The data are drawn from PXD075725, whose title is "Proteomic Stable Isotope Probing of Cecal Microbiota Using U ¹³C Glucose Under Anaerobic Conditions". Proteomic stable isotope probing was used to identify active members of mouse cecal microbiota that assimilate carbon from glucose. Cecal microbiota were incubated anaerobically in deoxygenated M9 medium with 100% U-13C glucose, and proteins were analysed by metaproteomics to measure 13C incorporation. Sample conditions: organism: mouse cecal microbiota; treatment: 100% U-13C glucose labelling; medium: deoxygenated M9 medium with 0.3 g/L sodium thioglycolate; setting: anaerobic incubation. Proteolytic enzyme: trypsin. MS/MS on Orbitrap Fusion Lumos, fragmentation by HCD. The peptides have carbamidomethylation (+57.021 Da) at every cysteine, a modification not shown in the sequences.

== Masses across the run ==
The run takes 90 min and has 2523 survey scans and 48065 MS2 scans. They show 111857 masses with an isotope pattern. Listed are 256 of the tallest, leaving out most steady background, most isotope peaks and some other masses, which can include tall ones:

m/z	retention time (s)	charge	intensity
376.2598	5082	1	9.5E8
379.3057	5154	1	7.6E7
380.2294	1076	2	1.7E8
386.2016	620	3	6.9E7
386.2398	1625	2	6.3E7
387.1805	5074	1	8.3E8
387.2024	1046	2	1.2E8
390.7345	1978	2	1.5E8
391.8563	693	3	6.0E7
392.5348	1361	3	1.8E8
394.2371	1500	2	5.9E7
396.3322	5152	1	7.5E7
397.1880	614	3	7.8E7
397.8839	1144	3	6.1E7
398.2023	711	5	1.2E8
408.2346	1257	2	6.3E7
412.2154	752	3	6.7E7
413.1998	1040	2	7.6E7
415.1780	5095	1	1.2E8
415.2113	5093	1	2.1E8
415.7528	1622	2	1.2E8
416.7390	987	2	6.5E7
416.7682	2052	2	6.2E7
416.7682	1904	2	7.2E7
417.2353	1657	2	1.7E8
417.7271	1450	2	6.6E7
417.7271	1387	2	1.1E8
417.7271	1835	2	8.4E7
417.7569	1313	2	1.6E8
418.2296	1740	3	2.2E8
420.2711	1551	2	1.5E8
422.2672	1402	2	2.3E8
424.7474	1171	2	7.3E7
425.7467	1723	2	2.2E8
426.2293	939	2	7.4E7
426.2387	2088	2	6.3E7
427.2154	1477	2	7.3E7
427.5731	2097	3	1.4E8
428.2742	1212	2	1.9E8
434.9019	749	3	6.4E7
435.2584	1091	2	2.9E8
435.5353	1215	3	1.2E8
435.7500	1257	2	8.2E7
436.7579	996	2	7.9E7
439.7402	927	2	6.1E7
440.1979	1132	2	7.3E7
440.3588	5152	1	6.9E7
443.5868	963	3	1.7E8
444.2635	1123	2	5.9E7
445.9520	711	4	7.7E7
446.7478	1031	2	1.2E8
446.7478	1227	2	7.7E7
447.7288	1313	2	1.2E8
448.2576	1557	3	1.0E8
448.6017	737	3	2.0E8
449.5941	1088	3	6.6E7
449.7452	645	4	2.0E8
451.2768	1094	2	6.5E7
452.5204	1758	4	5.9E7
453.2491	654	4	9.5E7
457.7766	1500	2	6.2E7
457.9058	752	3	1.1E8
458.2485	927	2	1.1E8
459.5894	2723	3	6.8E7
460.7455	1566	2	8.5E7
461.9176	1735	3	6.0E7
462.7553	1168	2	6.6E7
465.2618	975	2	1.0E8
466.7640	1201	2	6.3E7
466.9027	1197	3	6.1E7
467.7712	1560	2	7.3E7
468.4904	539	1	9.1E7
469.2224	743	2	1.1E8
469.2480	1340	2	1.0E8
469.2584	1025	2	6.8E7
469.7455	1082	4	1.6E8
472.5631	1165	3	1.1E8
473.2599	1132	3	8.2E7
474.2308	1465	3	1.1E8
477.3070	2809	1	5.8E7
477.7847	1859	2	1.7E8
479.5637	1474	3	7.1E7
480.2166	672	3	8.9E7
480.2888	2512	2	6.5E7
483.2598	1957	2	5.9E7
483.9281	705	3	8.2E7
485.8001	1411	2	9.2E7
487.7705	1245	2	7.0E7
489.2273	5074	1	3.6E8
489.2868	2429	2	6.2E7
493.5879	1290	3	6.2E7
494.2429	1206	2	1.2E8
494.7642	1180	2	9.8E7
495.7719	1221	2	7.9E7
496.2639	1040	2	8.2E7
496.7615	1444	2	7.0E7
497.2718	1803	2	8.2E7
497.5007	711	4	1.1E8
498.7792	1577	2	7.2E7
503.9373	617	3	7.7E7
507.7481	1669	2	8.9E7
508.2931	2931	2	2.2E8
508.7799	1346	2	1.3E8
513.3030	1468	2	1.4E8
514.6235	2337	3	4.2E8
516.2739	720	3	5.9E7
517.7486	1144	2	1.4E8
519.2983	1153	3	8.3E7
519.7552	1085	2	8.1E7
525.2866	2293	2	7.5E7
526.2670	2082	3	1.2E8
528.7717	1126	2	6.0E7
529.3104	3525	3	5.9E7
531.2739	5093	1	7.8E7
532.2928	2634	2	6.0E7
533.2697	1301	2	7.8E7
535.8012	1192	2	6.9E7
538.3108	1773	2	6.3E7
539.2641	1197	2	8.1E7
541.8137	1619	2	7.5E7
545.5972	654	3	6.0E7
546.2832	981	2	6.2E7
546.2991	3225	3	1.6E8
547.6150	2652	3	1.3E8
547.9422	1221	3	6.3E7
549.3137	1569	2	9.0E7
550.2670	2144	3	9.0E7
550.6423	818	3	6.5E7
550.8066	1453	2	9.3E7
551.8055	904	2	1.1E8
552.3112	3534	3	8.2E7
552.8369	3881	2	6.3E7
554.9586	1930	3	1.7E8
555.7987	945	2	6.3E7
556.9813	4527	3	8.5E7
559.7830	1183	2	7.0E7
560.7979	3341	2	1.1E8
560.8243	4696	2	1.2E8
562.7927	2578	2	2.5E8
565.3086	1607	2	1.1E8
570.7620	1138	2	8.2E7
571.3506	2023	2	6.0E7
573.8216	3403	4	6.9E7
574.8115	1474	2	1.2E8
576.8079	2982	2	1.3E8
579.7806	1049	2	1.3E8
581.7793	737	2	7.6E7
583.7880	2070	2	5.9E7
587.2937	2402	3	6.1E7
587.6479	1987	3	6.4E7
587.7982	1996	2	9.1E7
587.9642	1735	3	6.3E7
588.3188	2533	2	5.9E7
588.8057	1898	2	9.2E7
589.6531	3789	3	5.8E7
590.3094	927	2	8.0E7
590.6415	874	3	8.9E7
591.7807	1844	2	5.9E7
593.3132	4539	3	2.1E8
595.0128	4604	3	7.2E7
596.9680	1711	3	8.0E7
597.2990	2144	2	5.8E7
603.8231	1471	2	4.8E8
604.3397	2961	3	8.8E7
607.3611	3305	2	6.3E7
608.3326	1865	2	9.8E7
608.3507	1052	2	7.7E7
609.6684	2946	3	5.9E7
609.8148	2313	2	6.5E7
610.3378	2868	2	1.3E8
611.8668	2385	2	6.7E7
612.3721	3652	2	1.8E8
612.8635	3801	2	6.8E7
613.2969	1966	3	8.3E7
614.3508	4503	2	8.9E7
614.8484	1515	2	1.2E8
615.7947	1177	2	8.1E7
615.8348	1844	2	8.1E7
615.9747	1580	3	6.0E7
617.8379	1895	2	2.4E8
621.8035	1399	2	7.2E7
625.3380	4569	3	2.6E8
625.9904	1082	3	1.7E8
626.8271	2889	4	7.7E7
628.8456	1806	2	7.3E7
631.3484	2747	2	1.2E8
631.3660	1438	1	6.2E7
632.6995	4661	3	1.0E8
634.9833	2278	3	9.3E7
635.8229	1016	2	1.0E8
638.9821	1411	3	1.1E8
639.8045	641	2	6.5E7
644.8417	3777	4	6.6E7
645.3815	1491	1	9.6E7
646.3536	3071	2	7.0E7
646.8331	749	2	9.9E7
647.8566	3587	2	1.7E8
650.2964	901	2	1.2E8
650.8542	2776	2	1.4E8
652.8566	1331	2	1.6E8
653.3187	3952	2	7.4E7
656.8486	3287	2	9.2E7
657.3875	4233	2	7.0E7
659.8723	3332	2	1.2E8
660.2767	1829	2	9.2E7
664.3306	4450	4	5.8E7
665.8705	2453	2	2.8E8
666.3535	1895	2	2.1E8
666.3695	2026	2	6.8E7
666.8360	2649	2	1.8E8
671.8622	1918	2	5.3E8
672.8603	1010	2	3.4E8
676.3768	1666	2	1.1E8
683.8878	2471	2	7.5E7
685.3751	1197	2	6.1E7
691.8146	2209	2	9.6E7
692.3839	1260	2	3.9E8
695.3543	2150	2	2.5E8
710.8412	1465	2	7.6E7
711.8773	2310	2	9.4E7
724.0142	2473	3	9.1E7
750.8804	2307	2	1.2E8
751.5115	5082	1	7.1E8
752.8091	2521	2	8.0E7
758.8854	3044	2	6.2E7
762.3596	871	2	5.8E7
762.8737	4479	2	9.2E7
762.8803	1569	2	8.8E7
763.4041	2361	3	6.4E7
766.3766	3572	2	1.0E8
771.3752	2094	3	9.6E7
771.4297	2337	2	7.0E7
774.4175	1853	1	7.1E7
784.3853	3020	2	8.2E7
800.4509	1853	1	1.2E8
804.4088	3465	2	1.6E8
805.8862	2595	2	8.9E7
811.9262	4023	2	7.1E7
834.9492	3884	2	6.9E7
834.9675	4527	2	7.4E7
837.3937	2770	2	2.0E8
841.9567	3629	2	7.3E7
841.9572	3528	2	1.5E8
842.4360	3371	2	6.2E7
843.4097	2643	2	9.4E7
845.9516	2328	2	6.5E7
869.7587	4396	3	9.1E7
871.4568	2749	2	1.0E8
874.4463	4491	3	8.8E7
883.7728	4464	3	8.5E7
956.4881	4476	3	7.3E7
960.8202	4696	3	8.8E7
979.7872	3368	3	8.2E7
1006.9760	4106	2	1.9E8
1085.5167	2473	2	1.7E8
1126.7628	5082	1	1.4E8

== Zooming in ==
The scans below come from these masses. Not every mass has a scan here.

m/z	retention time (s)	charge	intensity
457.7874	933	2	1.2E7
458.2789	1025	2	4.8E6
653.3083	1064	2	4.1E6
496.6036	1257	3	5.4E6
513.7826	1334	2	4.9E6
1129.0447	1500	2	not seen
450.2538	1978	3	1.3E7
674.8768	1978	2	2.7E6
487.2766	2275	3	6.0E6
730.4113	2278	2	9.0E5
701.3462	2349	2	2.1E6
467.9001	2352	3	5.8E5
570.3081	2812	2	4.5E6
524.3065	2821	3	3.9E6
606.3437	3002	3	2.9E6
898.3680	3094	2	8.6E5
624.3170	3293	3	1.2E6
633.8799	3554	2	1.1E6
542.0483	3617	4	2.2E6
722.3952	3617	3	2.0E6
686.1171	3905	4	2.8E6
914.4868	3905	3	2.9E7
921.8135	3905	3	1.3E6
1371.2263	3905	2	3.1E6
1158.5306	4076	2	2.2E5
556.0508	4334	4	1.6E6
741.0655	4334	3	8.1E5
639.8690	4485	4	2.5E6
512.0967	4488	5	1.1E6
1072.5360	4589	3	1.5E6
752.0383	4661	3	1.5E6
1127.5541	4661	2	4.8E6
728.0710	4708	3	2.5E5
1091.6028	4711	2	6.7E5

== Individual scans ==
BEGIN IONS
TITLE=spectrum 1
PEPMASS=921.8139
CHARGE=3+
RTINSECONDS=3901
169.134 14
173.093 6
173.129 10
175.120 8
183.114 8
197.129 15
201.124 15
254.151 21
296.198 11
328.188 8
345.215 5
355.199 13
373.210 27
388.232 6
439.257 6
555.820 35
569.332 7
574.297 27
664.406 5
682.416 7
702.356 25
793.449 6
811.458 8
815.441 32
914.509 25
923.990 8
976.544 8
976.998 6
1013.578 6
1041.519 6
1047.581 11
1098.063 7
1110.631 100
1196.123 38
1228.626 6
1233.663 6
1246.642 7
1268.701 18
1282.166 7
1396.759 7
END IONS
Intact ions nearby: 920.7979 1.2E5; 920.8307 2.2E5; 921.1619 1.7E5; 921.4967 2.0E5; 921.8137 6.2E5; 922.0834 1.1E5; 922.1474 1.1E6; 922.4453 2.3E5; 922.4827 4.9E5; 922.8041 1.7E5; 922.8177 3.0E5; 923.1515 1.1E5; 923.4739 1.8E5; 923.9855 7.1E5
Peptide: unidentified

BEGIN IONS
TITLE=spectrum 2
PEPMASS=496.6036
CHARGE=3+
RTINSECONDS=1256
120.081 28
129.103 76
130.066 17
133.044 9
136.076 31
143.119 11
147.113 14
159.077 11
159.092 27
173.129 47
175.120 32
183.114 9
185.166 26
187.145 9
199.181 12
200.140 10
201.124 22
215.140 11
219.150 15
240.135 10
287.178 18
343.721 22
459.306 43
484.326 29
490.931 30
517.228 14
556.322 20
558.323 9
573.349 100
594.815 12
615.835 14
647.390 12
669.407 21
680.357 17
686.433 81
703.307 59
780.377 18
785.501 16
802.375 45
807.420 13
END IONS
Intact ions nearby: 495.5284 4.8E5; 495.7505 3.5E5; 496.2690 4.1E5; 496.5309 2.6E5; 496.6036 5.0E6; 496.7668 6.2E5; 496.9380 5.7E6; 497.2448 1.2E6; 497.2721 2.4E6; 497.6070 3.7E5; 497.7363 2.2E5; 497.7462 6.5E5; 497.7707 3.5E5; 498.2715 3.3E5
Peptide: KEDGSWVLNGVKR - 99%
Explained peaks:
ion	m/z
imm(W)	159.09
y1+	175.12
b2-H2O+	240.14
y5++	287.18
y6++	343.72
y4+	459.31
parent-NH3+++	490.93
b5+	517.23
y5-NH3+	556.32
y10++	558.32
y5+	573.35
y11++	615.84
y6-NH3+	669.41
y12++	680.36
y6+	686.43
b6+	703.31
y7+	785.50
b7+	802.38

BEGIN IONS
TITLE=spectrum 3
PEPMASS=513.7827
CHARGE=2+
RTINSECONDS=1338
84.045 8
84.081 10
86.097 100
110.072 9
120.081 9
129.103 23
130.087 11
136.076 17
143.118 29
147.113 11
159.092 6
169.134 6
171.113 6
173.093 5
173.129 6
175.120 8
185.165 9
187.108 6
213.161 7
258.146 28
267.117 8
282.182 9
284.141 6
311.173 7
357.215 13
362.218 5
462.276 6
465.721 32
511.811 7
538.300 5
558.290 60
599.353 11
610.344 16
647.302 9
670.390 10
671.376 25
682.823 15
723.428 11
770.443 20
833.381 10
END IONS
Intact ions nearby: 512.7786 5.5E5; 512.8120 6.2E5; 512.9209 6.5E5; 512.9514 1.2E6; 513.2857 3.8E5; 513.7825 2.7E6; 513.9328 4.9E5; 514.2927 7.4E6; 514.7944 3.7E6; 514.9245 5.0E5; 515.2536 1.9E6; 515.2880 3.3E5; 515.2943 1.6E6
Peptide: EAGVAPDLVR - 60%
Explained peaks:
ion	m/z
imm(E-H2O)	84.05
imm(L/I)	86.10
a2+	173.09
y1+	175.12
y5+	599.35
y6+	670.39

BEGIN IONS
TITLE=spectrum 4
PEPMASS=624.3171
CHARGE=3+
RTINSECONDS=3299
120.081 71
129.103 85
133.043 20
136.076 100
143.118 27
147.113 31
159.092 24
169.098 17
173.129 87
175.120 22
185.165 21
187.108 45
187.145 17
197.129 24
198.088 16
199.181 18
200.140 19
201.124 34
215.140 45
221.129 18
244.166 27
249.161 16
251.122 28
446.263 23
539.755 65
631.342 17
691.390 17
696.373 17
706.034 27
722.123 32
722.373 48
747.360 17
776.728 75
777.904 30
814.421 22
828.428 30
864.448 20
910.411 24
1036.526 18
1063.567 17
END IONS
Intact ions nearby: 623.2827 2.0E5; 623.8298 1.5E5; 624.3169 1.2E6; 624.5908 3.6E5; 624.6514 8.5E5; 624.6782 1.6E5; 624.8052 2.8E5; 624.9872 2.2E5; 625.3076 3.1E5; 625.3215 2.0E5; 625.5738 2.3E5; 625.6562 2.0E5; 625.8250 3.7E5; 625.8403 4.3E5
Peptide: GSATYELIFTDCRIPK - 90%
Explained peaks:
ion	m/z
imm(F)	120.08
y1-H2O+	129.10
imm(C(cam))	133.04
imm(Y)	136.08
y1+	147.11
b3-H2O+	198.09
y2+	244.17
y11++	696.37
y12++	777.90
y13++	828.43
y8+	1036.53

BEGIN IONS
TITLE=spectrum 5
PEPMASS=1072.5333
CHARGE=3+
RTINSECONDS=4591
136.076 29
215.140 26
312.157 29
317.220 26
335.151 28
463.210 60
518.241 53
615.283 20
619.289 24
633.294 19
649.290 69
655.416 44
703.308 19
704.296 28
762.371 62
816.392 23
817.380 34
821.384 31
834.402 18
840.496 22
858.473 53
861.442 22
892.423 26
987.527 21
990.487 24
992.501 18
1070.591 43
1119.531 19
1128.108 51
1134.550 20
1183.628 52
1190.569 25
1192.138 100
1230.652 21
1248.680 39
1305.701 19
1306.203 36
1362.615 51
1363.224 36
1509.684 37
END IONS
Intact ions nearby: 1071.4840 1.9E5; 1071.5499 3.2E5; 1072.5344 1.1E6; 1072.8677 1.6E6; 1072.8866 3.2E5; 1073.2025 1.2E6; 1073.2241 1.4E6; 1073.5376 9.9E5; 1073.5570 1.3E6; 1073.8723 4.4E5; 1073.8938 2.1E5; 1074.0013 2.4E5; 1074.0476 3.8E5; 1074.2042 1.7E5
Peptide: IITEHPNYQGSLGTAISEAVELATTTPNCK - 60%
Explained peaks:
ion	m/z
imm(Y)	136.08
y4+	518.24
y5+	619.29
y6-NH3+	703.31
y7+	821.38
y8+	892.42
y10+	1134.55

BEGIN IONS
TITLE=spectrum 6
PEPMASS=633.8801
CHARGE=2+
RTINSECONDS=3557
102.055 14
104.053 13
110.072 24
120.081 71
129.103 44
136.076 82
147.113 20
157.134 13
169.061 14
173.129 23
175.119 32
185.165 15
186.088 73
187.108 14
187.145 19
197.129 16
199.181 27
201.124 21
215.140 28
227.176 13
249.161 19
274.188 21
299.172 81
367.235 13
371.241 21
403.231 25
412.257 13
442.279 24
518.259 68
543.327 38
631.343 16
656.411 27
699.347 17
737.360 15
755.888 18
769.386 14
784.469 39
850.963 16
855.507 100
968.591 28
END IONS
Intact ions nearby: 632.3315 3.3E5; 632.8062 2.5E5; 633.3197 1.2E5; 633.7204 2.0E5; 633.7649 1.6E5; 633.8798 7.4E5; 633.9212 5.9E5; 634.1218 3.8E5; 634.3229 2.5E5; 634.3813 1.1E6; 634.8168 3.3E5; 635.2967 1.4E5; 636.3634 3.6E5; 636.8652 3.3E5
Peptide: ANLIAQLTAPVR - 99%
Explained peaks:
ion	m/z
b2-NH3+	169.06
y1+	175.12
b2+	186.09
int. LT-CO	187.15
int. PV	197.13
int. LI-CO	199.18
int. LT	215.14
int. LI	227.18
y2+	274.19
b3+	299.17
y3+	371.24
b4+	412.26
y4+	442.28
y5+	543.33
y6+	656.41
y7+	784.47
y8+	855.51
y9+	968.59

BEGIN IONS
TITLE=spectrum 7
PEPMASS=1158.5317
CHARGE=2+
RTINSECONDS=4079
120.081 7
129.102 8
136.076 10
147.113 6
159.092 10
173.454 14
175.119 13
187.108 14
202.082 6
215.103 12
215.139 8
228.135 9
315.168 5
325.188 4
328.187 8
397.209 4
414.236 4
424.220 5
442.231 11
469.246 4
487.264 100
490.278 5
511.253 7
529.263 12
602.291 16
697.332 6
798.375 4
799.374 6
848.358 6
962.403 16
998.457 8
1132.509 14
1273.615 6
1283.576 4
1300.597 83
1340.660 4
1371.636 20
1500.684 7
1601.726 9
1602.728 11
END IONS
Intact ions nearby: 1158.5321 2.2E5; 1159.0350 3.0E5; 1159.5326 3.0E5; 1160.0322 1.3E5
Peptide: DVLNSWTEAPAGLNMDDPSQR - 99%
Explained peaks:
ion	m/z
imm(W)	159.09
y1+	175.12
a2+	187.11
int. NS	202.08
b2+	215.10
int. LN	228.14
int. LNS	315.17
b3+	328.19
a4+	414.24
b4-H2O+	424.22
b4+	442.23
y4+	487.26
b5-H2O+	511.25
b5+	529.26
y5+	602.29
b6-H2O+	697.33
b7-H2O+	798.38
y7+	848.36
y8+	962.40
b9-H2O+	998.46
y10+	1132.51
y12-NH3+	1283.58
y12+	1300.60
y13+	1371.64
y14+	1500.68
y15+	1601.73
y15+ isotope	1602.73

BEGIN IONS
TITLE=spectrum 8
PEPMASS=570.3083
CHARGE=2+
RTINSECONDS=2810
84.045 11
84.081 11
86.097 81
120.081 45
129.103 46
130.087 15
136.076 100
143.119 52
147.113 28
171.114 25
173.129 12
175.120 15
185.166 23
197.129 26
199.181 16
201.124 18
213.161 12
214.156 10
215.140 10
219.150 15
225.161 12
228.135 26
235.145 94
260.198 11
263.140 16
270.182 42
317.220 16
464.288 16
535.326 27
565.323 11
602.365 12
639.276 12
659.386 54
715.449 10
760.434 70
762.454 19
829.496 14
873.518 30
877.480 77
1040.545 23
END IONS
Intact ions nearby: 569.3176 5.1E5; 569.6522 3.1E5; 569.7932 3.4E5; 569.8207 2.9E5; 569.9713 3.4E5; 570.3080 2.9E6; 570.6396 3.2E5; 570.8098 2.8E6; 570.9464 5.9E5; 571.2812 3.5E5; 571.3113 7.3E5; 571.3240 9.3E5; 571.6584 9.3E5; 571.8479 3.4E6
Peptide: VYDNIAFGLK - 99%
Explained peaks:
ion	m/z
imm(K-NH3)	84.08
imm(L/I)	86.10
imm(F)	120.08
y1-H2O+	129.10
y1-NH3+	130.09
imm(Y)	136.08
int. GL-CO	143.12
y1+	147.11
int. GL	171.11
int. NI	228.14
a2+	235.15
y2+	260.20
b2+	263.14
y3+	317.22
y4+	464.29
y5+	535.33
y7+	762.45
y8+	877.48
y9+	1040.55

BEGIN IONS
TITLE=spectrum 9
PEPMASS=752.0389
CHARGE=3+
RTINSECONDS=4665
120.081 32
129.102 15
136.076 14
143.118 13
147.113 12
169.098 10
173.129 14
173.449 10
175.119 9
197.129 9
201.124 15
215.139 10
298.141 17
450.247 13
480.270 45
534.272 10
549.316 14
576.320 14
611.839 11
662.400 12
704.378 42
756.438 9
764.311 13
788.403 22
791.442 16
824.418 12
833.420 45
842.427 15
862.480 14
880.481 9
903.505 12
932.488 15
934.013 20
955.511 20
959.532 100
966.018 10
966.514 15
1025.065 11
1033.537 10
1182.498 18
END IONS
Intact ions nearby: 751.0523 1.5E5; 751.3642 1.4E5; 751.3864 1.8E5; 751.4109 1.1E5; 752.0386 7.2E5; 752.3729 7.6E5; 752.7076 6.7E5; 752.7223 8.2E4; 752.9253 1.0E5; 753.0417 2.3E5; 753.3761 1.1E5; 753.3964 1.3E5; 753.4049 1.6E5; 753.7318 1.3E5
Peptide: SSPYGTTEDPFIPAELVFGAR - 90%
Explained peaks:
ion	m/z
imm(F)	120.08
imm(Y)	136.08
y1+	175.12
int. PAE	298.14
y4+	450.25
y9++	480.27
y5+	549.32
y6+	662.40
y7+	791.44
y8+	862.48
y9+	959.53
b11+	1182.50

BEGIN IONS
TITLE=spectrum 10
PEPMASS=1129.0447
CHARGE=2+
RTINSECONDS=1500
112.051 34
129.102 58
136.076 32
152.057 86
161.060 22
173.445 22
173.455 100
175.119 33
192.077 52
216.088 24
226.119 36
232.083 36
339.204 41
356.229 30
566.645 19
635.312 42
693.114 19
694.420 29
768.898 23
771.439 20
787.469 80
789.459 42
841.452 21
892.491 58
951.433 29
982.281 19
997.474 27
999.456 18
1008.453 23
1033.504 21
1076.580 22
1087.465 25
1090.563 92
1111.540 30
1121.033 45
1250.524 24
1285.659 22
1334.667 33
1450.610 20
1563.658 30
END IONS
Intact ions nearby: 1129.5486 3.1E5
Peptide: KINPQINAQYSSYDNATSSR - 90%
Explained peaks:
ion	m/z
imm(Y)	136.08
y1+	175.12
b3-NH3+	339.20
b3+	356.23
y6+	635.31
b6+	694.42
y17++	951.43
y18-H2O++	999.46
y18++	1008.45
y10+	1087.47
y11+	1250.52
y14+	1563.66

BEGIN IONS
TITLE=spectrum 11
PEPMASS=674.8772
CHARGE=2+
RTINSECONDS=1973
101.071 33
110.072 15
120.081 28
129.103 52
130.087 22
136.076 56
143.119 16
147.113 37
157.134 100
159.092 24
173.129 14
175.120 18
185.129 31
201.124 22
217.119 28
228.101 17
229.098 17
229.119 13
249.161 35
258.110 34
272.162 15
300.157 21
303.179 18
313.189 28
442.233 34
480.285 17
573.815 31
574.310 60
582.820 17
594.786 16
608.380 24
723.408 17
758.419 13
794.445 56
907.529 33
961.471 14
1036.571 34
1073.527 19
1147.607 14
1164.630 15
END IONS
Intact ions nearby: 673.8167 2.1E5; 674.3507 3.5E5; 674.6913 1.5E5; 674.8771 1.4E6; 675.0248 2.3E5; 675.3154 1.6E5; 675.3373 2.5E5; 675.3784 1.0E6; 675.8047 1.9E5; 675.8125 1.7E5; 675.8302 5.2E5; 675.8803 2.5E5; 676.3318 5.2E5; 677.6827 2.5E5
Peptide: AIQEIADKYGLK - 99%
Explained peaks:
ion	m/z
imm(Q)	101.07
y1-H2O+	129.10
y1-NH3+	130.09
imm(Y)	136.08
y1+	147.11
a2+	157.13
b2+	185.13
int. QE	258.11
int. IAD	300.16
b3+	313.19
b4+	442.23
y4+	480.29
y10-H2O++	573.82
y10-NH3++	574.31
y10++	582.82
y5+	608.38
y6+	723.41
y7+	794.45
y8+	907.53
y9+	1036.57
y10-NH3+	1147.61
y10+	1164.63

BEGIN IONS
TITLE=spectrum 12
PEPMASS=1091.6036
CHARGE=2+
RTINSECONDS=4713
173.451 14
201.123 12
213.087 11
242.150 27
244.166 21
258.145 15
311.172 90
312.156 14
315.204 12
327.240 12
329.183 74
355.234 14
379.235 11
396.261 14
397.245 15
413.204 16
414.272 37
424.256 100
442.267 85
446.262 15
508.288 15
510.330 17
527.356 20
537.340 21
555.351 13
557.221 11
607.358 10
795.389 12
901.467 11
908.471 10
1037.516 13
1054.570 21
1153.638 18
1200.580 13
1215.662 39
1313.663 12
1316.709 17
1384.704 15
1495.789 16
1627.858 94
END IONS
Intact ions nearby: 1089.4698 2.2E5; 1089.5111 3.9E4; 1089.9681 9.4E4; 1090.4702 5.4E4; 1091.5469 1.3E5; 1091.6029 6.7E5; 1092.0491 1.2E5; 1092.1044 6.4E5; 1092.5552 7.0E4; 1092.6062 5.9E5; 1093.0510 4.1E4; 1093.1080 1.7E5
Peptide: ISIGAIPDVTPDAVIEYIAPK - 90%
Explained peaks:
ion	m/z
b2+	201.12
int. PD	213.09
int. IGA	242.15
y2+	244.17
int. SIG	258.15
int. PDV	312.16
y3+	315.20
int. SIGA	329.18
int. IGAI	355.23
int. PDVT	413.20
a5+	414.27
b5-H2O+	424.26
b5+	442.27
a6+	527.36
b6-H2O+	537.34
b6+	555.35
y11+	1215.66
y12+	1316.71
y15+	1627.86

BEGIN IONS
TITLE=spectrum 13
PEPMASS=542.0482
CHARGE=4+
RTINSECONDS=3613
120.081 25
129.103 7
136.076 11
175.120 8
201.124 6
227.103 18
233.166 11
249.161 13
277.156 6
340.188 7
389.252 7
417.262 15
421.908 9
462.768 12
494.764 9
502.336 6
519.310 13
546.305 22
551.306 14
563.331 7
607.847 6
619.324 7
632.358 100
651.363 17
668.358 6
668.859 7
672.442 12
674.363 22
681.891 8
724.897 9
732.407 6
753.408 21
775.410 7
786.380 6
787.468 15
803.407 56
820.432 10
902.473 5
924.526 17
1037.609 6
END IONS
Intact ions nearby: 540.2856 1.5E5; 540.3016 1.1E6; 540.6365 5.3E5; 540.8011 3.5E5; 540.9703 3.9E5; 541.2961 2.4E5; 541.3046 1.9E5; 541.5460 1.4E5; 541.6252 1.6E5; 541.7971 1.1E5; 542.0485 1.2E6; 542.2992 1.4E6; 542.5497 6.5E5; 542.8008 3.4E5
Peptide: RLFEQEVPEIHDGLITIR - 99%
Explained peaks:
ion	m/z
imm(F)	120.08
y1+	175.12
int. PE	227.10
int. PEI	340.19
y3+	389.25
b3+	417.26
y11+++	421.91
y8++	462.77
y4+	502.34
y9++	519.31
b4+	546.31
y11++	632.36
y6+	672.44
b5+	674.36
y12++	681.89
a6+	775.41
b6-NH3+	786.38
y7+	787.47
b6+	803.41
b7+	902.47
y8+	924.53
y9+	1037.61

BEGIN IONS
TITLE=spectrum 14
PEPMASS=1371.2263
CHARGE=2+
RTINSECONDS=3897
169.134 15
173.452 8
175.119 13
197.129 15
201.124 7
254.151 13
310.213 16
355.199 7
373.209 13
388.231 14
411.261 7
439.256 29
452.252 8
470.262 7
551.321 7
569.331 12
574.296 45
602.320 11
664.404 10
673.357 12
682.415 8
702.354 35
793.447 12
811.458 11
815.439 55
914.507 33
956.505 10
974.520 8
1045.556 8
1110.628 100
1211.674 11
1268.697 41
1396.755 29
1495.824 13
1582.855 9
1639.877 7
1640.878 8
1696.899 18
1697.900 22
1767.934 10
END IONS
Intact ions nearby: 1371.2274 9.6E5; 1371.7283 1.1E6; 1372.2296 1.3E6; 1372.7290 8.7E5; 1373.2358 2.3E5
Peptide: VTATPVLEYAGGSVQGTPVVLQGENVR - 99%
Explained peaks:
ion	m/z
int. PV-CO	169.13
y1+	175.12
int. PV	197.13
b2+	201.12
b3-H2O+	254.15
int. PVL	310.21
b4-H2O+	355.20
b4+	373.21
y3+	388.23
int. TPVL	411.26
int. PVLE	439.26
b5-H2O+	452.25
b5+	470.26
b6-H2O+	551.32
b6+	569.33
y5+	574.30
int. PVLEY	602.32
b7-H2O+	664.40
int. PVLEYA	673.36
b7+	682.42
y6+	702.35
b8-H2O+	793.45
b8+	811.46
y7+	815.44
y8+	914.51
b9-H2O+	956.51
b9+	974.52
b10+	1045.56
y10+	1110.63
y11+	1211.67
y12+	1268.70
y13+	1396.76
y14+	1495.82
y15+	1582.86
y16+	1639.88
y16+ isotope	1640.88
y17+	1696.90
y17+ isotope	1697.90
y18+	1767.93

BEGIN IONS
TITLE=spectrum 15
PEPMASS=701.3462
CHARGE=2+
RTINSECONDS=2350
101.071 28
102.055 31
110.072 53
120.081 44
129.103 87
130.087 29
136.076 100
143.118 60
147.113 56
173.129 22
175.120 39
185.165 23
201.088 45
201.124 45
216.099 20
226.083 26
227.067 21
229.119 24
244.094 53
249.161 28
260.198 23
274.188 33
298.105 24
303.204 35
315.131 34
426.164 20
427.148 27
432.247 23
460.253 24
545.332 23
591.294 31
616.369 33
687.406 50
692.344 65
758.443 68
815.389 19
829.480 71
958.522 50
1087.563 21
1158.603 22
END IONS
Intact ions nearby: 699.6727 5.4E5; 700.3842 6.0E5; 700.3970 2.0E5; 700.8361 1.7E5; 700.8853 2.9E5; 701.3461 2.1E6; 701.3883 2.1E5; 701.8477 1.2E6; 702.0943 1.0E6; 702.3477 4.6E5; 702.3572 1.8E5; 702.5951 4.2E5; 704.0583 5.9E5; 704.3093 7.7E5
Peptide: QDAEEAAAALEGVK - 99%
Explained peaks:
ion	m/z
a1+	101.07
imm(E)	102.06
y1-H2O+	129.10
y1-NH3+	130.09
y1+	147.11
int. AE	201.09
a2+	216.10
b2-H2O+	226.08
b2-NH3+	227.07
b2+	244.09
b3-NH3+	298.11
y3+	303.20
b3+	315.13
b4-H2O+	426.16
b4-NH3+	427.15
y4+	432.25
y5+	545.33
y6+	616.37
y7+	687.41
parent-H2O++	692.34
y8+	758.44
y9+	829.48
y10+	958.52
y11+	1087.56
y12+	1158.60

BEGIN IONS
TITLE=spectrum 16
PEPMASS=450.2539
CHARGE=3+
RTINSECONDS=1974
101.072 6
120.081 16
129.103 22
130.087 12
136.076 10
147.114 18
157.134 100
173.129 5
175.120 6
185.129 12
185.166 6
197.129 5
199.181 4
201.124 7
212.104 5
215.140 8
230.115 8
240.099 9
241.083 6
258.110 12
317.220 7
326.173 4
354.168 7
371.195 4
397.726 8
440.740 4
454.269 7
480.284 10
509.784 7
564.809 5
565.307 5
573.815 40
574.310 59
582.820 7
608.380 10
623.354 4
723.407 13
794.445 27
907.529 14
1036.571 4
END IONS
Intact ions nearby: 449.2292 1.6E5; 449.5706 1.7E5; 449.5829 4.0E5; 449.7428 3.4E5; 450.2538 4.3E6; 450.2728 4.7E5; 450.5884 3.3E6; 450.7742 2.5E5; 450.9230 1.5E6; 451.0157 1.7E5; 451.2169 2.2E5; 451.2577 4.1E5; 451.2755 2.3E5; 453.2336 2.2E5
Same neutral mass as scan 11, in a different charge state and at about the same time. Shared peaks include scan 11's y1+, y4+, y5+, y6+, y7+, y8+, y9+ and y10++.
Peptide: AIQEIADKYGLK - 99%
Explained peaks:
ion	m/z
imm(Q)	101.07
y1-H2O+	129.10
y1-NH3+	130.09
imm(Y)	136.08
y1+	147.11
a2+	157.13
b2+	185.13
int. QE-CO	230.12
int. QE-H2O	240.10
int. QE	258.11
y3+	317.22
int. IQE	371.20
y7++	397.73
y8++	454.27
y4+	480.28
y9-H2O++	509.78
y10-H2O++	573.82
y10-NH3++	574.31
y10++	582.82
y5+	608.38
y6+	723.41
y7+	794.45
y8+	907.53
y9+	1036.57

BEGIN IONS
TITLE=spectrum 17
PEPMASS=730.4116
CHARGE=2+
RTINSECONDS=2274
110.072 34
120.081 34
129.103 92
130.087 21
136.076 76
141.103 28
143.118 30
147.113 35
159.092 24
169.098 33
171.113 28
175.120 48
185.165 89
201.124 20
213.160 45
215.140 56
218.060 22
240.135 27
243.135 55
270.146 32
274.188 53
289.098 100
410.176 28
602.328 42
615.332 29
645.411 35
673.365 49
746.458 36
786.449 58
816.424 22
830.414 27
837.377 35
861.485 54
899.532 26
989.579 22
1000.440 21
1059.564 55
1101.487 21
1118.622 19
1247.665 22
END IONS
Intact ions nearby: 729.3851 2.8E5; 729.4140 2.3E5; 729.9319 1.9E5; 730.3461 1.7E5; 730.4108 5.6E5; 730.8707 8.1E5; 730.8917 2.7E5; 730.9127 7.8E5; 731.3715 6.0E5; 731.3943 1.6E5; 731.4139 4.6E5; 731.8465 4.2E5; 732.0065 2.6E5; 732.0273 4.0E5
Peptide: LVEEKDTPIFLR - 99%
Explained peaks:
ion	m/z
imm(F)	120.08
y1+	175.12
a2+	185.17
b2+	213.16
y10-H2O++	615.33
y5+	645.41
y6+	746.46
y7+	861.49
y8+	989.58
y9+	1118.62
y10+	1247.67

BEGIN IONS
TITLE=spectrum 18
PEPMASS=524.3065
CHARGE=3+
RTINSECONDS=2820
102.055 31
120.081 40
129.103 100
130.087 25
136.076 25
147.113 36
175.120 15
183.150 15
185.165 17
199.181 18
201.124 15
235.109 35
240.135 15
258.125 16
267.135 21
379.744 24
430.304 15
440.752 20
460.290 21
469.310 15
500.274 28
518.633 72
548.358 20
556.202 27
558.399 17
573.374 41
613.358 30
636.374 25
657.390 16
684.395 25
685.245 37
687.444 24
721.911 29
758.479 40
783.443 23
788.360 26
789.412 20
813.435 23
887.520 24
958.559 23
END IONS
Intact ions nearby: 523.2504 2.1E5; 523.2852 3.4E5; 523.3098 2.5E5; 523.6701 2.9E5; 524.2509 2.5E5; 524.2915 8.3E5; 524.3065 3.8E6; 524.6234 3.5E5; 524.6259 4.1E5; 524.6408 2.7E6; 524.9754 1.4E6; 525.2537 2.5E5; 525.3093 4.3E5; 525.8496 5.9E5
Peptide: KEE(+14.02)VLAEAEKLGLK - 85%
Explained peaks:
ion	m/z
imm(E)	102.06
y1-H2O+	129.10
y1-NH3+	130.09
y1+	147.11
b2-H2O+	240.14
y7++	379.74
y4+	430.30
b4+	500.27
parent-NH3+++	518.63
y5+	558.40
b5+	613.36
y12++	657.39
b6+	684.40
y6+	687.44
y13++	721.91
y7+	758.48
b7+	813.44
y8+	887.52
y9+	958.56

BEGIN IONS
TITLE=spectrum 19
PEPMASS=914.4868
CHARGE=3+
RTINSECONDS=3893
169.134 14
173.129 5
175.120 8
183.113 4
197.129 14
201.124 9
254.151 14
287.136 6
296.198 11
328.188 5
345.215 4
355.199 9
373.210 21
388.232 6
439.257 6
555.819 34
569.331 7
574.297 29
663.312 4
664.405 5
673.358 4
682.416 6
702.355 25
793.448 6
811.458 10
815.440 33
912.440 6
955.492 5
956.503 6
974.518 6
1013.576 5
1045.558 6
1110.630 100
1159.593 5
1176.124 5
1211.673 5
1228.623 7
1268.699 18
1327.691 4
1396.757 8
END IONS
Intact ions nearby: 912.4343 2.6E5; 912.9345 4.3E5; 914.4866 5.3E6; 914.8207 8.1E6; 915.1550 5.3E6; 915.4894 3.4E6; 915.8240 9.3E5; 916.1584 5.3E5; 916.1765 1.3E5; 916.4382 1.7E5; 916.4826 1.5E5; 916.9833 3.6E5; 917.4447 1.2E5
Same neutral mass as scan 14, in a different charge state and at about the same time. Recurring here: that scan's y3+, y5+, y6+, y7+, y10+, y11+, y12+ and y13+.
Peptide: VTATPVLEYAGGSVQGTPVVLQGENVR - 99%
Explained peaks:
ion	m/z
int. PV-CO	169.13
a2+	173.13
y1+	175.12
b2-H2O+	183.11
int. PV	197.13
b2+	201.12
b3-H2O+	254.15
int. QGT	287.14
int. PVV	296.20
a4+	345.22
b4-H2O+	355.20
b4+	373.21
y3+	388.23
int. PVLE	439.26
y10++	555.82
b6+	569.33
y5+	574.30
b7-H2O+	664.41
int. PVLEYA	673.36
b7+	682.42
y6+	702.36
b8-H2O+	793.45
b8+	811.46
y7+	815.44
b9+	974.52
y9+	1013.58
b10+	1045.56
y10+	1110.63
b12+	1159.59
y23-H2O++	1176.12
y11+	1211.67
b13-H2O+	1228.62
y12+	1268.70
b14-H2O+	1327.69
y13+	1396.76

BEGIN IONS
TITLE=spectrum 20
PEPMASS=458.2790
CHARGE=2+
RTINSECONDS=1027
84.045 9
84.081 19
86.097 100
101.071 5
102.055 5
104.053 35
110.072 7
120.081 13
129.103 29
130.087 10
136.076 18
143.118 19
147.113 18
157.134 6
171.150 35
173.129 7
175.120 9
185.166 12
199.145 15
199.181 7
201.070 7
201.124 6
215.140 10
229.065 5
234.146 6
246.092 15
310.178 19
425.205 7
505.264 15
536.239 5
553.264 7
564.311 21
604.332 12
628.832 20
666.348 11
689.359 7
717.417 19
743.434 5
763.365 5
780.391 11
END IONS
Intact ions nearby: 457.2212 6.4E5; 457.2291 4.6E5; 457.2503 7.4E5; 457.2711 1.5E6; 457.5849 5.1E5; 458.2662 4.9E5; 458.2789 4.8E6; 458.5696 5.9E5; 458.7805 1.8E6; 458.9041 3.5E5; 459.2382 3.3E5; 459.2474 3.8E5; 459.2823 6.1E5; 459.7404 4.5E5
Peptide: VVIVN(+0.98)GVSK - 95%
Explained peaks:
ion	m/z
imm(K-NH3)	84.08
imm(L/I)	86.10
y1-H2O+	129.10
y1-NH3+	130.09
y1+	147.11
a2+	171.15
b2+	199.15
y2+	234.15
y5+	505.26
y6+	604.33
y7+	717.42

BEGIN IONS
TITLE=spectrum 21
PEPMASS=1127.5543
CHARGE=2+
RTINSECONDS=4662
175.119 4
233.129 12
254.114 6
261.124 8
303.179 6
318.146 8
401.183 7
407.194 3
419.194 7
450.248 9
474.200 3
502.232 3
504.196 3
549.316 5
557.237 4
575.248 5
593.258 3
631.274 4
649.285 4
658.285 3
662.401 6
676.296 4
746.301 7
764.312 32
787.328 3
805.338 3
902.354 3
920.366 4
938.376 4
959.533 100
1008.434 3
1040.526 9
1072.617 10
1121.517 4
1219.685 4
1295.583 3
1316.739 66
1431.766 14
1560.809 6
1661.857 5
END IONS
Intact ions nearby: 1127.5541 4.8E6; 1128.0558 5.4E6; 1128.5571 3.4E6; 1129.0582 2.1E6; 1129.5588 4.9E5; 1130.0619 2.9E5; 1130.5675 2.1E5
The same neutral mass as scan 9, at another charge and at about the same time. The peaks in common include scan 9's y1+, y4+, y5+, y6+ and y9+.
Peptide: SSPYGTTEDPFIPAELVFGAR - 99%
Explained peaks:
ion	m/z
y1+	175.12
int. PY-CO	233.13
b3-H2O+	254.11
int. PY	261.12
y3+	303.18
int. PYG	318.15
int. PYGT	419.19
y4+	450.25
b5-H2O+	474.20
y5+	549.32
b6-H2O+	575.25
b6+	593.26
int. PYGTTE	649.29
y6+	662.40
b7-H2O+	676.30
b8-H2O+	805.34
b9-H2O+	920.37
b9+	938.38
y9+	959.53
y19++	1040.53
y10+	1072.62
y11+	1219.69
b12+	1295.58
y12+	1316.74
y13+	1431.77
y14+	1560.81
y15+	1661.86

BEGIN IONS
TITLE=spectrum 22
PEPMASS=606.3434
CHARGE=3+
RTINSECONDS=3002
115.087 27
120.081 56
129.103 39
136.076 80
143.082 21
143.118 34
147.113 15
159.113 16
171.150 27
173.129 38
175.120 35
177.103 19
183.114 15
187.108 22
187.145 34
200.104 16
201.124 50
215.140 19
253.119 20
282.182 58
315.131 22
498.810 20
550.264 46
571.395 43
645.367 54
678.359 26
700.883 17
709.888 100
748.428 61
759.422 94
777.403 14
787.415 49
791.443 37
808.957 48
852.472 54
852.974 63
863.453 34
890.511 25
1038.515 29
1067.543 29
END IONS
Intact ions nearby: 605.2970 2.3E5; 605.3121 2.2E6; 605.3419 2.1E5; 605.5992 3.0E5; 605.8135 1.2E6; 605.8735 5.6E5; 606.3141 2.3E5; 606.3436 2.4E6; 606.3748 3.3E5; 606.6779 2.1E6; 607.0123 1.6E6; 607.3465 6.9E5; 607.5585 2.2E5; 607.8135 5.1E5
Peptide: ISVVEGTQLVIKPYDR - 99%
Explained peaks:
ion	m/z
imm(Y)	136.08
int. SV-CO	159.11
a2+	173.13
y1+	175.12
b2-H2O+	183.11
int. SV	187.11
b2+	201.12
b3-H2O+	282.18
y4+	550.26
y11++	645.37
y5+	678.36
y12-H2O++	700.88
y12++	709.89
y13++	759.42
y6+	791.44
y14++	808.96
y15++	852.47
y15++ isotope	852.97
y7+	890.51

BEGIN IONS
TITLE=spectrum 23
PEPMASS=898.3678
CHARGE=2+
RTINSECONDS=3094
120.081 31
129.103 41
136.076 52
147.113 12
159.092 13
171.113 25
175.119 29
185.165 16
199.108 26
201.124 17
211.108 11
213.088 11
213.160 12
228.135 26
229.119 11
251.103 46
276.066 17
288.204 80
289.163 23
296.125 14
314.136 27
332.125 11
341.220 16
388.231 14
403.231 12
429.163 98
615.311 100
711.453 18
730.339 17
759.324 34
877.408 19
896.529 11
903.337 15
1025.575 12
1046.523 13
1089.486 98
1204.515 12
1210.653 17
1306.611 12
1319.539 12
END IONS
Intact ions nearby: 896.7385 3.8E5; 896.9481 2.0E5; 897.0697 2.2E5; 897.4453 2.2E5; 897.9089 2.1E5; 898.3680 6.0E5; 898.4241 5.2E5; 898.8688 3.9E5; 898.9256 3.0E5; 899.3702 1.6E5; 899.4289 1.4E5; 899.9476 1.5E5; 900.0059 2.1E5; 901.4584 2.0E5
Peptide: DYPTDDPDFDPDDIR - 99%
Explained peaks:
ion	m/z
imm(F)	120.08
imm(Y)	136.08
int. PT-CO	171.11
y1+	175.12
int. PT	199.11
int. DI-CO	201.12
int. DP	213.09
int. DI	229.12
a2+	251.10
y2+	288.20
int. PTD-H2O	296.13
int. PTD	314.14
y3+	403.23
int. PTDD	429.16
y5+	615.31
y6+	730.34
y13++	759.32
y7+	877.41
y9+	1089.49
y10+	1204.52
y11+	1319.54

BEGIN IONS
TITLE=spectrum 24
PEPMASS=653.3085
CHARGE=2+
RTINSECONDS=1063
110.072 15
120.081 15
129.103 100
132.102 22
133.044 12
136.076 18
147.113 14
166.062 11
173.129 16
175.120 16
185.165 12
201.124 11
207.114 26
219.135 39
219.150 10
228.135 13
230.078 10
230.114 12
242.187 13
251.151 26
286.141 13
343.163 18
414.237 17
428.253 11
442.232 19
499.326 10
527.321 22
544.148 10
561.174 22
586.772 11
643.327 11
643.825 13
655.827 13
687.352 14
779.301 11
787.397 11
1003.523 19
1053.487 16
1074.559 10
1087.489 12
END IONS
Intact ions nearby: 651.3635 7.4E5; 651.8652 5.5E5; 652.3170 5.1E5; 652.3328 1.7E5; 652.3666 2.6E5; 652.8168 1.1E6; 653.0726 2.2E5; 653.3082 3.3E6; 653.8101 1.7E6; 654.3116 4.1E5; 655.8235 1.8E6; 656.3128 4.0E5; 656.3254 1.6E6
Peptide: IKDAVCGNNDSL - 99%
Explained peaks:
ion	m/z
y1+	132.10
imm(C(cam))	133.04
y2-H2O+	201.12
y2+	219.14
b2+	242.19
int. DAV	286.14
int. KDAV	414.24
b4+	428.25
a5+	499.33
b5+	527.32
b6+	687.35
y7+	779.30
b10+	1087.49

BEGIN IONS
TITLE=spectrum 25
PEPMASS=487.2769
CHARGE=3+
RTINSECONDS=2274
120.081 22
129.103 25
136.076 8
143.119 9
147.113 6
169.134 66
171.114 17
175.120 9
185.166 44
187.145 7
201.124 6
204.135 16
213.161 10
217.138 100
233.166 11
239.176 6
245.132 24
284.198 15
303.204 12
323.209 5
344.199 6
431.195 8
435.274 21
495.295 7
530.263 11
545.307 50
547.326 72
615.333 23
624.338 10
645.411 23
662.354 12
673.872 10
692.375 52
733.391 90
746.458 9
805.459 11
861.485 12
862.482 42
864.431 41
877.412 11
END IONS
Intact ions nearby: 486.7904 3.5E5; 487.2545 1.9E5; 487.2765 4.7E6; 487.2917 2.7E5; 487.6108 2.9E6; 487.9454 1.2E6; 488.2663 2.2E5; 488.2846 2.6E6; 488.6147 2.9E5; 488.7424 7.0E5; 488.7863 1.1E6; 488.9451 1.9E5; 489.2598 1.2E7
The same neutral mass as scan 17, in a different charge state and at about the same time. The peaks in common include scan 17's b2+, y1+, y5+, y6+ and y7+.
Peptide: LVEEKDTPIFLR - 99%
Explained peaks:
ion	m/z
imm(F)	120.08
y1+	175.12
a2+	185.17
b2+	213.16
y5++	323.21
y3+	435.27
y8++	495.30
y10-H2O++	615.33
y10++	624.34
y5+	645.41
y11++	673.87
y6+	746.46
y7+	861.49

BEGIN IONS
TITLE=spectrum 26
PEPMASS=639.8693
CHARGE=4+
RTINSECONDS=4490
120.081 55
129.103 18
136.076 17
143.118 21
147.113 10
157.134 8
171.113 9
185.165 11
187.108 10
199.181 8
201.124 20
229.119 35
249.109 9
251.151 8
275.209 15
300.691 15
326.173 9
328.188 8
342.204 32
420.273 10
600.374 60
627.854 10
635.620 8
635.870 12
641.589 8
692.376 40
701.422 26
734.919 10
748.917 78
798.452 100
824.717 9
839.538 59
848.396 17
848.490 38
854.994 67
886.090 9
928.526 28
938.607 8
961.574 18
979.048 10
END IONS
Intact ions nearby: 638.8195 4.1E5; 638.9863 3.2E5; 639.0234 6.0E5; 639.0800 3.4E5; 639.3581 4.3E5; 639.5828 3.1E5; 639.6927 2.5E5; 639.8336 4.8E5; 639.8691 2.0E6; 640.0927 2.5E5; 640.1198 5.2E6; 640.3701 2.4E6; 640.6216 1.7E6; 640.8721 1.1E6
Peptide: IRPEFLNRIDEIVLFTPLDKK - 90%
Explained peaks:
ion	m/z
imm(F)	120.08
y1-H2O+	129.10
y1+	147.11
y3-NH3++	187.11
int. ID-CO	201.12
int. ID	229.12
y2+	275.21
y5++	300.69
int. PLD	326.17
int. EIV	342.20
y5+	600.37
b10++	627.85
parent-NH3++++	635.62
parent-NH3++++ isotope	635.87
b11++	692.38
y6+	701.42
b12++	748.92
b13++	798.45
y7+	848.49
b14++	854.99
b15++	928.53
y8+	961.57
b16++	979.05

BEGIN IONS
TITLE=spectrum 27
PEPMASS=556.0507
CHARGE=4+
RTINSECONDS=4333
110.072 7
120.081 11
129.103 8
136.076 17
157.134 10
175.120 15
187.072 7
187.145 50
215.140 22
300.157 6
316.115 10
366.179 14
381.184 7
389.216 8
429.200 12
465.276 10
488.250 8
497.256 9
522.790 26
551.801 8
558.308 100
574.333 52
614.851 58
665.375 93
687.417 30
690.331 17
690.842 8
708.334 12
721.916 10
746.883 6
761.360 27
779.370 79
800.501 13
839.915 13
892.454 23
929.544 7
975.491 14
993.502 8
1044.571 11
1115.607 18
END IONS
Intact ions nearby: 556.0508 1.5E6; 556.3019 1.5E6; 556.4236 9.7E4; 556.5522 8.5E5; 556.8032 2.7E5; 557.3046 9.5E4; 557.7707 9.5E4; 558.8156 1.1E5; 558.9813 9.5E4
Peptide: LDHPSGTAITLADELIGKVDR - 99%
Explained peaks:
ion	m/z
imm(H)	110.07
y1+	175.12
int. AD	187.07
int. IT-CO	187.15
int. IT	215.14
int. LAD	300.16
int. ADE	316.12
b3+	366.18
b8-H2O++	381.18
y3+	389.22
int. LADE	429.20
y8++	465.28
b10-H2O++	488.25
b10++	497.26
y9++	522.79
parent-NH3++++	551.80
y10++	558.31
y5+	574.33
y11++	614.85
y12++	665.38
y6+	687.42
b7+	708.33
y13++	721.92
b8-H2O+	761.36
b8+	779.37
y7+	800.50
b9+	892.45
y8+	929.54
b10-H2O+	975.49
b10+	993.50
y9+	1044.57
y10+	1115.61

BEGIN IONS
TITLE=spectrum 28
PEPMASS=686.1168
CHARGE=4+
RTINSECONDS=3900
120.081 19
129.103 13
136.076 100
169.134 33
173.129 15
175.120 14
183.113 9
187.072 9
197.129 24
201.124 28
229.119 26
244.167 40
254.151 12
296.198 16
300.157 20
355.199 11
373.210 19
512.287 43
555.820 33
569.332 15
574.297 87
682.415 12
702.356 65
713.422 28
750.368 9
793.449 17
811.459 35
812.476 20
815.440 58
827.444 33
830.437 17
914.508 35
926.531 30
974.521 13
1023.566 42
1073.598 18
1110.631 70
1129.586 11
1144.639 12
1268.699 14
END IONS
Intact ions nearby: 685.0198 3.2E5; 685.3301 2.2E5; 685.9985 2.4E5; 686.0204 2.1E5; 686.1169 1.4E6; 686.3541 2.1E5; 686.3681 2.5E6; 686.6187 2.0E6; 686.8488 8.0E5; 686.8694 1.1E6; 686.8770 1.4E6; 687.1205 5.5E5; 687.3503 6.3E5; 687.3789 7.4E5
The same neutral mass as scan 14, in a different charge state and at about the same time. Recurring here: scan 14's b9+, y1+, y5+, y6+, y7+, y8+, y10+ and y12+.
Peptide: VTATPVLEYAGGSVQGTPVVLQGENVR - 99%
Explained peaks:
ion	m/z
imm(Y)	136.08
int. PV-CO	169.13
a2+	173.13
y1+	175.12
b2-H2O+	183.11
int. GE	187.07
int. PV	197.13
b2+	201.12
a3+	244.17
b3-H2O+	254.15
int. PVV	296.20
b4-H2O+	355.20
b4+	373.21
y10++	555.82
b6+	569.33
y5+	574.30
b7+	682.42
y6+	702.36
b8-H2O+	793.45
b8+	811.46
y7+	815.44
y8+	914.51
b9+	974.52
y10+	1110.63
y12+	1268.70

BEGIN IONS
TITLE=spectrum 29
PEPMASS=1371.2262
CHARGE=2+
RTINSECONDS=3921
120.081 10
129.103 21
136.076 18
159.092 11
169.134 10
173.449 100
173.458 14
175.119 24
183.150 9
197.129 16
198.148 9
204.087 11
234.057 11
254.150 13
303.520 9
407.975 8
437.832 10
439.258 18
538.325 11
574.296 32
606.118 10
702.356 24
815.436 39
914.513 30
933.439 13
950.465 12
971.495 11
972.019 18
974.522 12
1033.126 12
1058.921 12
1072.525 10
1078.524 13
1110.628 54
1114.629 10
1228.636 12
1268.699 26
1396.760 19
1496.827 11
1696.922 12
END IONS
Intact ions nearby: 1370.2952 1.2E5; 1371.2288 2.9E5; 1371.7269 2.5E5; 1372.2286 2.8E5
Same precursor as scan 14 and at about the same time. The peaks in common include scan 14's y1+, y5+, y6+, y7+, y8+, y10+, y12+ and y13+.
Peptide: VTATPVLEYAGGSVQGTPVVLQGENVR - 90%
Explained peaks:
ion	m/z
imm(Y)	136.08
int. PV-CO	169.13
y1+	175.12
int. PV	197.13
b3-H2O+	254.15
int. PVLE	439.26
y5+	574.30
y6+	702.36
y7+	815.44
y8+	914.51
b9+	974.52
y10+	1110.63
y12+	1268.70
y13+	1396.76

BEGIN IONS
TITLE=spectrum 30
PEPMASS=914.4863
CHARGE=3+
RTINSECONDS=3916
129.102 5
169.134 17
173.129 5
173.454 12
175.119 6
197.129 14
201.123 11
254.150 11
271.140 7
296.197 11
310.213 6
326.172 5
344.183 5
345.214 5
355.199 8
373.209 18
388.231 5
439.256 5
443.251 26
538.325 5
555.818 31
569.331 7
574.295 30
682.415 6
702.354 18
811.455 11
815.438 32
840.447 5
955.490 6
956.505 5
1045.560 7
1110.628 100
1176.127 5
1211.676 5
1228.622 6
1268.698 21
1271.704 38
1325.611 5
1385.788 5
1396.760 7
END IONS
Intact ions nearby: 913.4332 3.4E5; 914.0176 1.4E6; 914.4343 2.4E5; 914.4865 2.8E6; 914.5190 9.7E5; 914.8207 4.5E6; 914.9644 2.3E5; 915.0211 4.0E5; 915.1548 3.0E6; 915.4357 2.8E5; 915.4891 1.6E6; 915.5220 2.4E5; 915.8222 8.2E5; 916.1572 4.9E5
Same neutral mass as scan 29, at another charge and at about the same time. Recurring here: scan 29's y1+, y5+, y6+, y7+, y10+, y12+ and y13+.
Peptide: VTATPVLEYAGGSVQGTPVVLQGENVR - 99%
Explained peaks:
ion	m/z
int. PV-CO	169.13
a2+	173.13
y1+	175.12
int. PV	197.13
b2+	201.12
b3-H2O+	254.15
int. PVV	296.20
int. PVL	310.21
a4+	345.21
b4-H2O+	355.20
b4+	373.21
y3+	388.23
int. PVLE	439.26
y10++	555.82
b6+	569.33
y5+	574.30
b7+	682.42
y6+	702.35
b8+	811.46
y7+	815.44
y17-NH3++	840.45
b9-H2O+	956.51
b10+	1045.56
y10+	1110.63
y23-H2O++	1176.13
y11+	1211.68
b13-H2O+	1228.62
y12+	1268.70
y13+	1396.76

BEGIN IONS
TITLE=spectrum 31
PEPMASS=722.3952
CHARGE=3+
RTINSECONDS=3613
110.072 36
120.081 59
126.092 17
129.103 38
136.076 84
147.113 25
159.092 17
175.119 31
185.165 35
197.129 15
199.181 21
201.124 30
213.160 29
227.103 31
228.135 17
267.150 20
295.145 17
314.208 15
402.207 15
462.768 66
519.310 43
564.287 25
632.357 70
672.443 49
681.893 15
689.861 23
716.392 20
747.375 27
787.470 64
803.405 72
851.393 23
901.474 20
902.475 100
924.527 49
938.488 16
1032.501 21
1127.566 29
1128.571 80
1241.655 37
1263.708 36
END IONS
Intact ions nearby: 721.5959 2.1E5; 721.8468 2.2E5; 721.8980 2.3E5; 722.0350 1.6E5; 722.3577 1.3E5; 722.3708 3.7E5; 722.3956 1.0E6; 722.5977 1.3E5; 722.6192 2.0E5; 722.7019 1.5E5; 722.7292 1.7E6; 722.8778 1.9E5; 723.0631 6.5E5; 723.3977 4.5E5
Same neutral mass as scan 13, in a different charge state and at about the same time. Recurring here: scan 13's y1+, y6+, y7+, y8+, y8++, y9++, y11++ and y12++.
Peptide: RLFEQEVPEIHDGLITIR - 90%
Explained peaks:
ion	m/z
imm(H)	110.07
imm(F)	120.08
y1+	175.12
int. VP	197.13
int. PE	227.10
b6++	402.21
y8++	462.77
y9++	519.31
y11++	632.36
y6+	672.44
y12++	681.89
b11++	689.86
parent-H2O+++	716.39
b12++	747.38
y7+	787.47
b6+	803.41
b7+	902.48
y8+	924.53
b9+	1128.57
b10+	1241.66
y11+	1263.71

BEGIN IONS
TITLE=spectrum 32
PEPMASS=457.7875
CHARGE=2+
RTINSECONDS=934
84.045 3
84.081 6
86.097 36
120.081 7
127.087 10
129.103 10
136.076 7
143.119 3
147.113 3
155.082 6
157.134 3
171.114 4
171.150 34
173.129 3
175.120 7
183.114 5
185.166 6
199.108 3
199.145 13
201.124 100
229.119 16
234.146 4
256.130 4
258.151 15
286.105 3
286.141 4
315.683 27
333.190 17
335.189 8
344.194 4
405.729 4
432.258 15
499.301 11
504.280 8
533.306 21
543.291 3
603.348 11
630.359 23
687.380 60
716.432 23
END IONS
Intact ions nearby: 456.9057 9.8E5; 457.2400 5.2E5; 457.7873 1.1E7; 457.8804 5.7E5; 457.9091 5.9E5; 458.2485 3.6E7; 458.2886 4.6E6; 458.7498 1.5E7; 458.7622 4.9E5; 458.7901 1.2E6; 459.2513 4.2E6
Relative to scan 20, this peptide measures about 0.98 Da lighter. Shared peaks include that scan's b2+, y1+ and y2+. Moved by the same mass: scan 20's y5+ to 504.28, y6+ to 603.35, y7+ to 716.43.
Peptide: VVIVNGVSK - 99%
Explained peaks:
ion	m/z
imm(K-NH3)	84.08
imm(L/I)	86.10
y1-H2O+	129.10
y1+	147.11
a2+	171.15
b2+	199.15
y2+	234.15
y5+	504.28
y6+	603.35
y7+	716.43
Probable co-eluting peptide: DLGPTVSAR, 2+, precursor 458.25. Ions: y1+ 175.12, b2+ 229.12, b3+ 286.14, y3+ 333.19, y4+ 432.26, y5+ 533.31, y6+ 630.36, y7+ 687.38

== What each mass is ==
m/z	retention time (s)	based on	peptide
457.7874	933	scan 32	VVIVNGVSK
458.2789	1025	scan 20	VVIVN(+0.98)GVSK
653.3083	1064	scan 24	IKDAVCGNNDSL
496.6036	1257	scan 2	KEDGSWVLNGVKR
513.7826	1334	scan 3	EAGVAPDLVR (uncertain)
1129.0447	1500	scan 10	KINPQINAQYSSYDNATSSR
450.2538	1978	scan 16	AIQEIADKYGLK
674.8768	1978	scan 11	AIQEIADKYGLK
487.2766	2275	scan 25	LVEEKDTPIFLR
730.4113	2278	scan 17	LVEEKDTPIFLR
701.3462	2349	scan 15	QDAEEAAAALEGVK
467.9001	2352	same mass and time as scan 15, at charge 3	QDAEEAAAALEGVK
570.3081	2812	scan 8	VYDNIAFGLK
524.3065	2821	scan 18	KEE(+14.02)VLAEAEKLGLK
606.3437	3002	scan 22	ISVVEGTQLVIKPYDR
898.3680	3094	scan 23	DYPTDDPDFDPDDIR
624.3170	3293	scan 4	GSATYELIFTDCRIPK
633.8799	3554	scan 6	ANLIAQLTAPVR
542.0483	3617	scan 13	RLFEQEVPEIHDGLITIR
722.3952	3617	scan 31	RLFEQEVPEIHDGLITIR
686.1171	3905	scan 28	VTATPVLEYAGGSVQGTPVVLQGENVR
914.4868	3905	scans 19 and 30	VTATPVLEYAGGSVQGTPVVLQGENVR
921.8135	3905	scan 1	not assigned
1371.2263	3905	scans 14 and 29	VTATPVLEYAGGSVQGTPVVLQGENVR
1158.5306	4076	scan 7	DVLNSWTEAPAGLNMDDPSQR
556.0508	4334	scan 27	LDHPSGTAITLADELIGKVDR
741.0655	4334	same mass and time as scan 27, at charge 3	LDHPSGTAITLADELIGKVDR
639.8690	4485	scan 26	IRPEFLNRIDEIVLFTPLDKK
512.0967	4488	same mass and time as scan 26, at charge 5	IRPEFLNRIDEIVLFTPLDKK
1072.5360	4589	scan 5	IITEHPNYQGSLGTAISEAVELATTTPNCK (uncertain)
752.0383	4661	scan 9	SSPYGTTEDPFIPAELVFGAR
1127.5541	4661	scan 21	SSPYGTTEDPFIPAELVFGAR
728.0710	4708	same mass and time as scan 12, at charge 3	ISIGAIPDVTPDAVIEYIAPK
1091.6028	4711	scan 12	ISIGAIPDVTPDAVIEYIAPK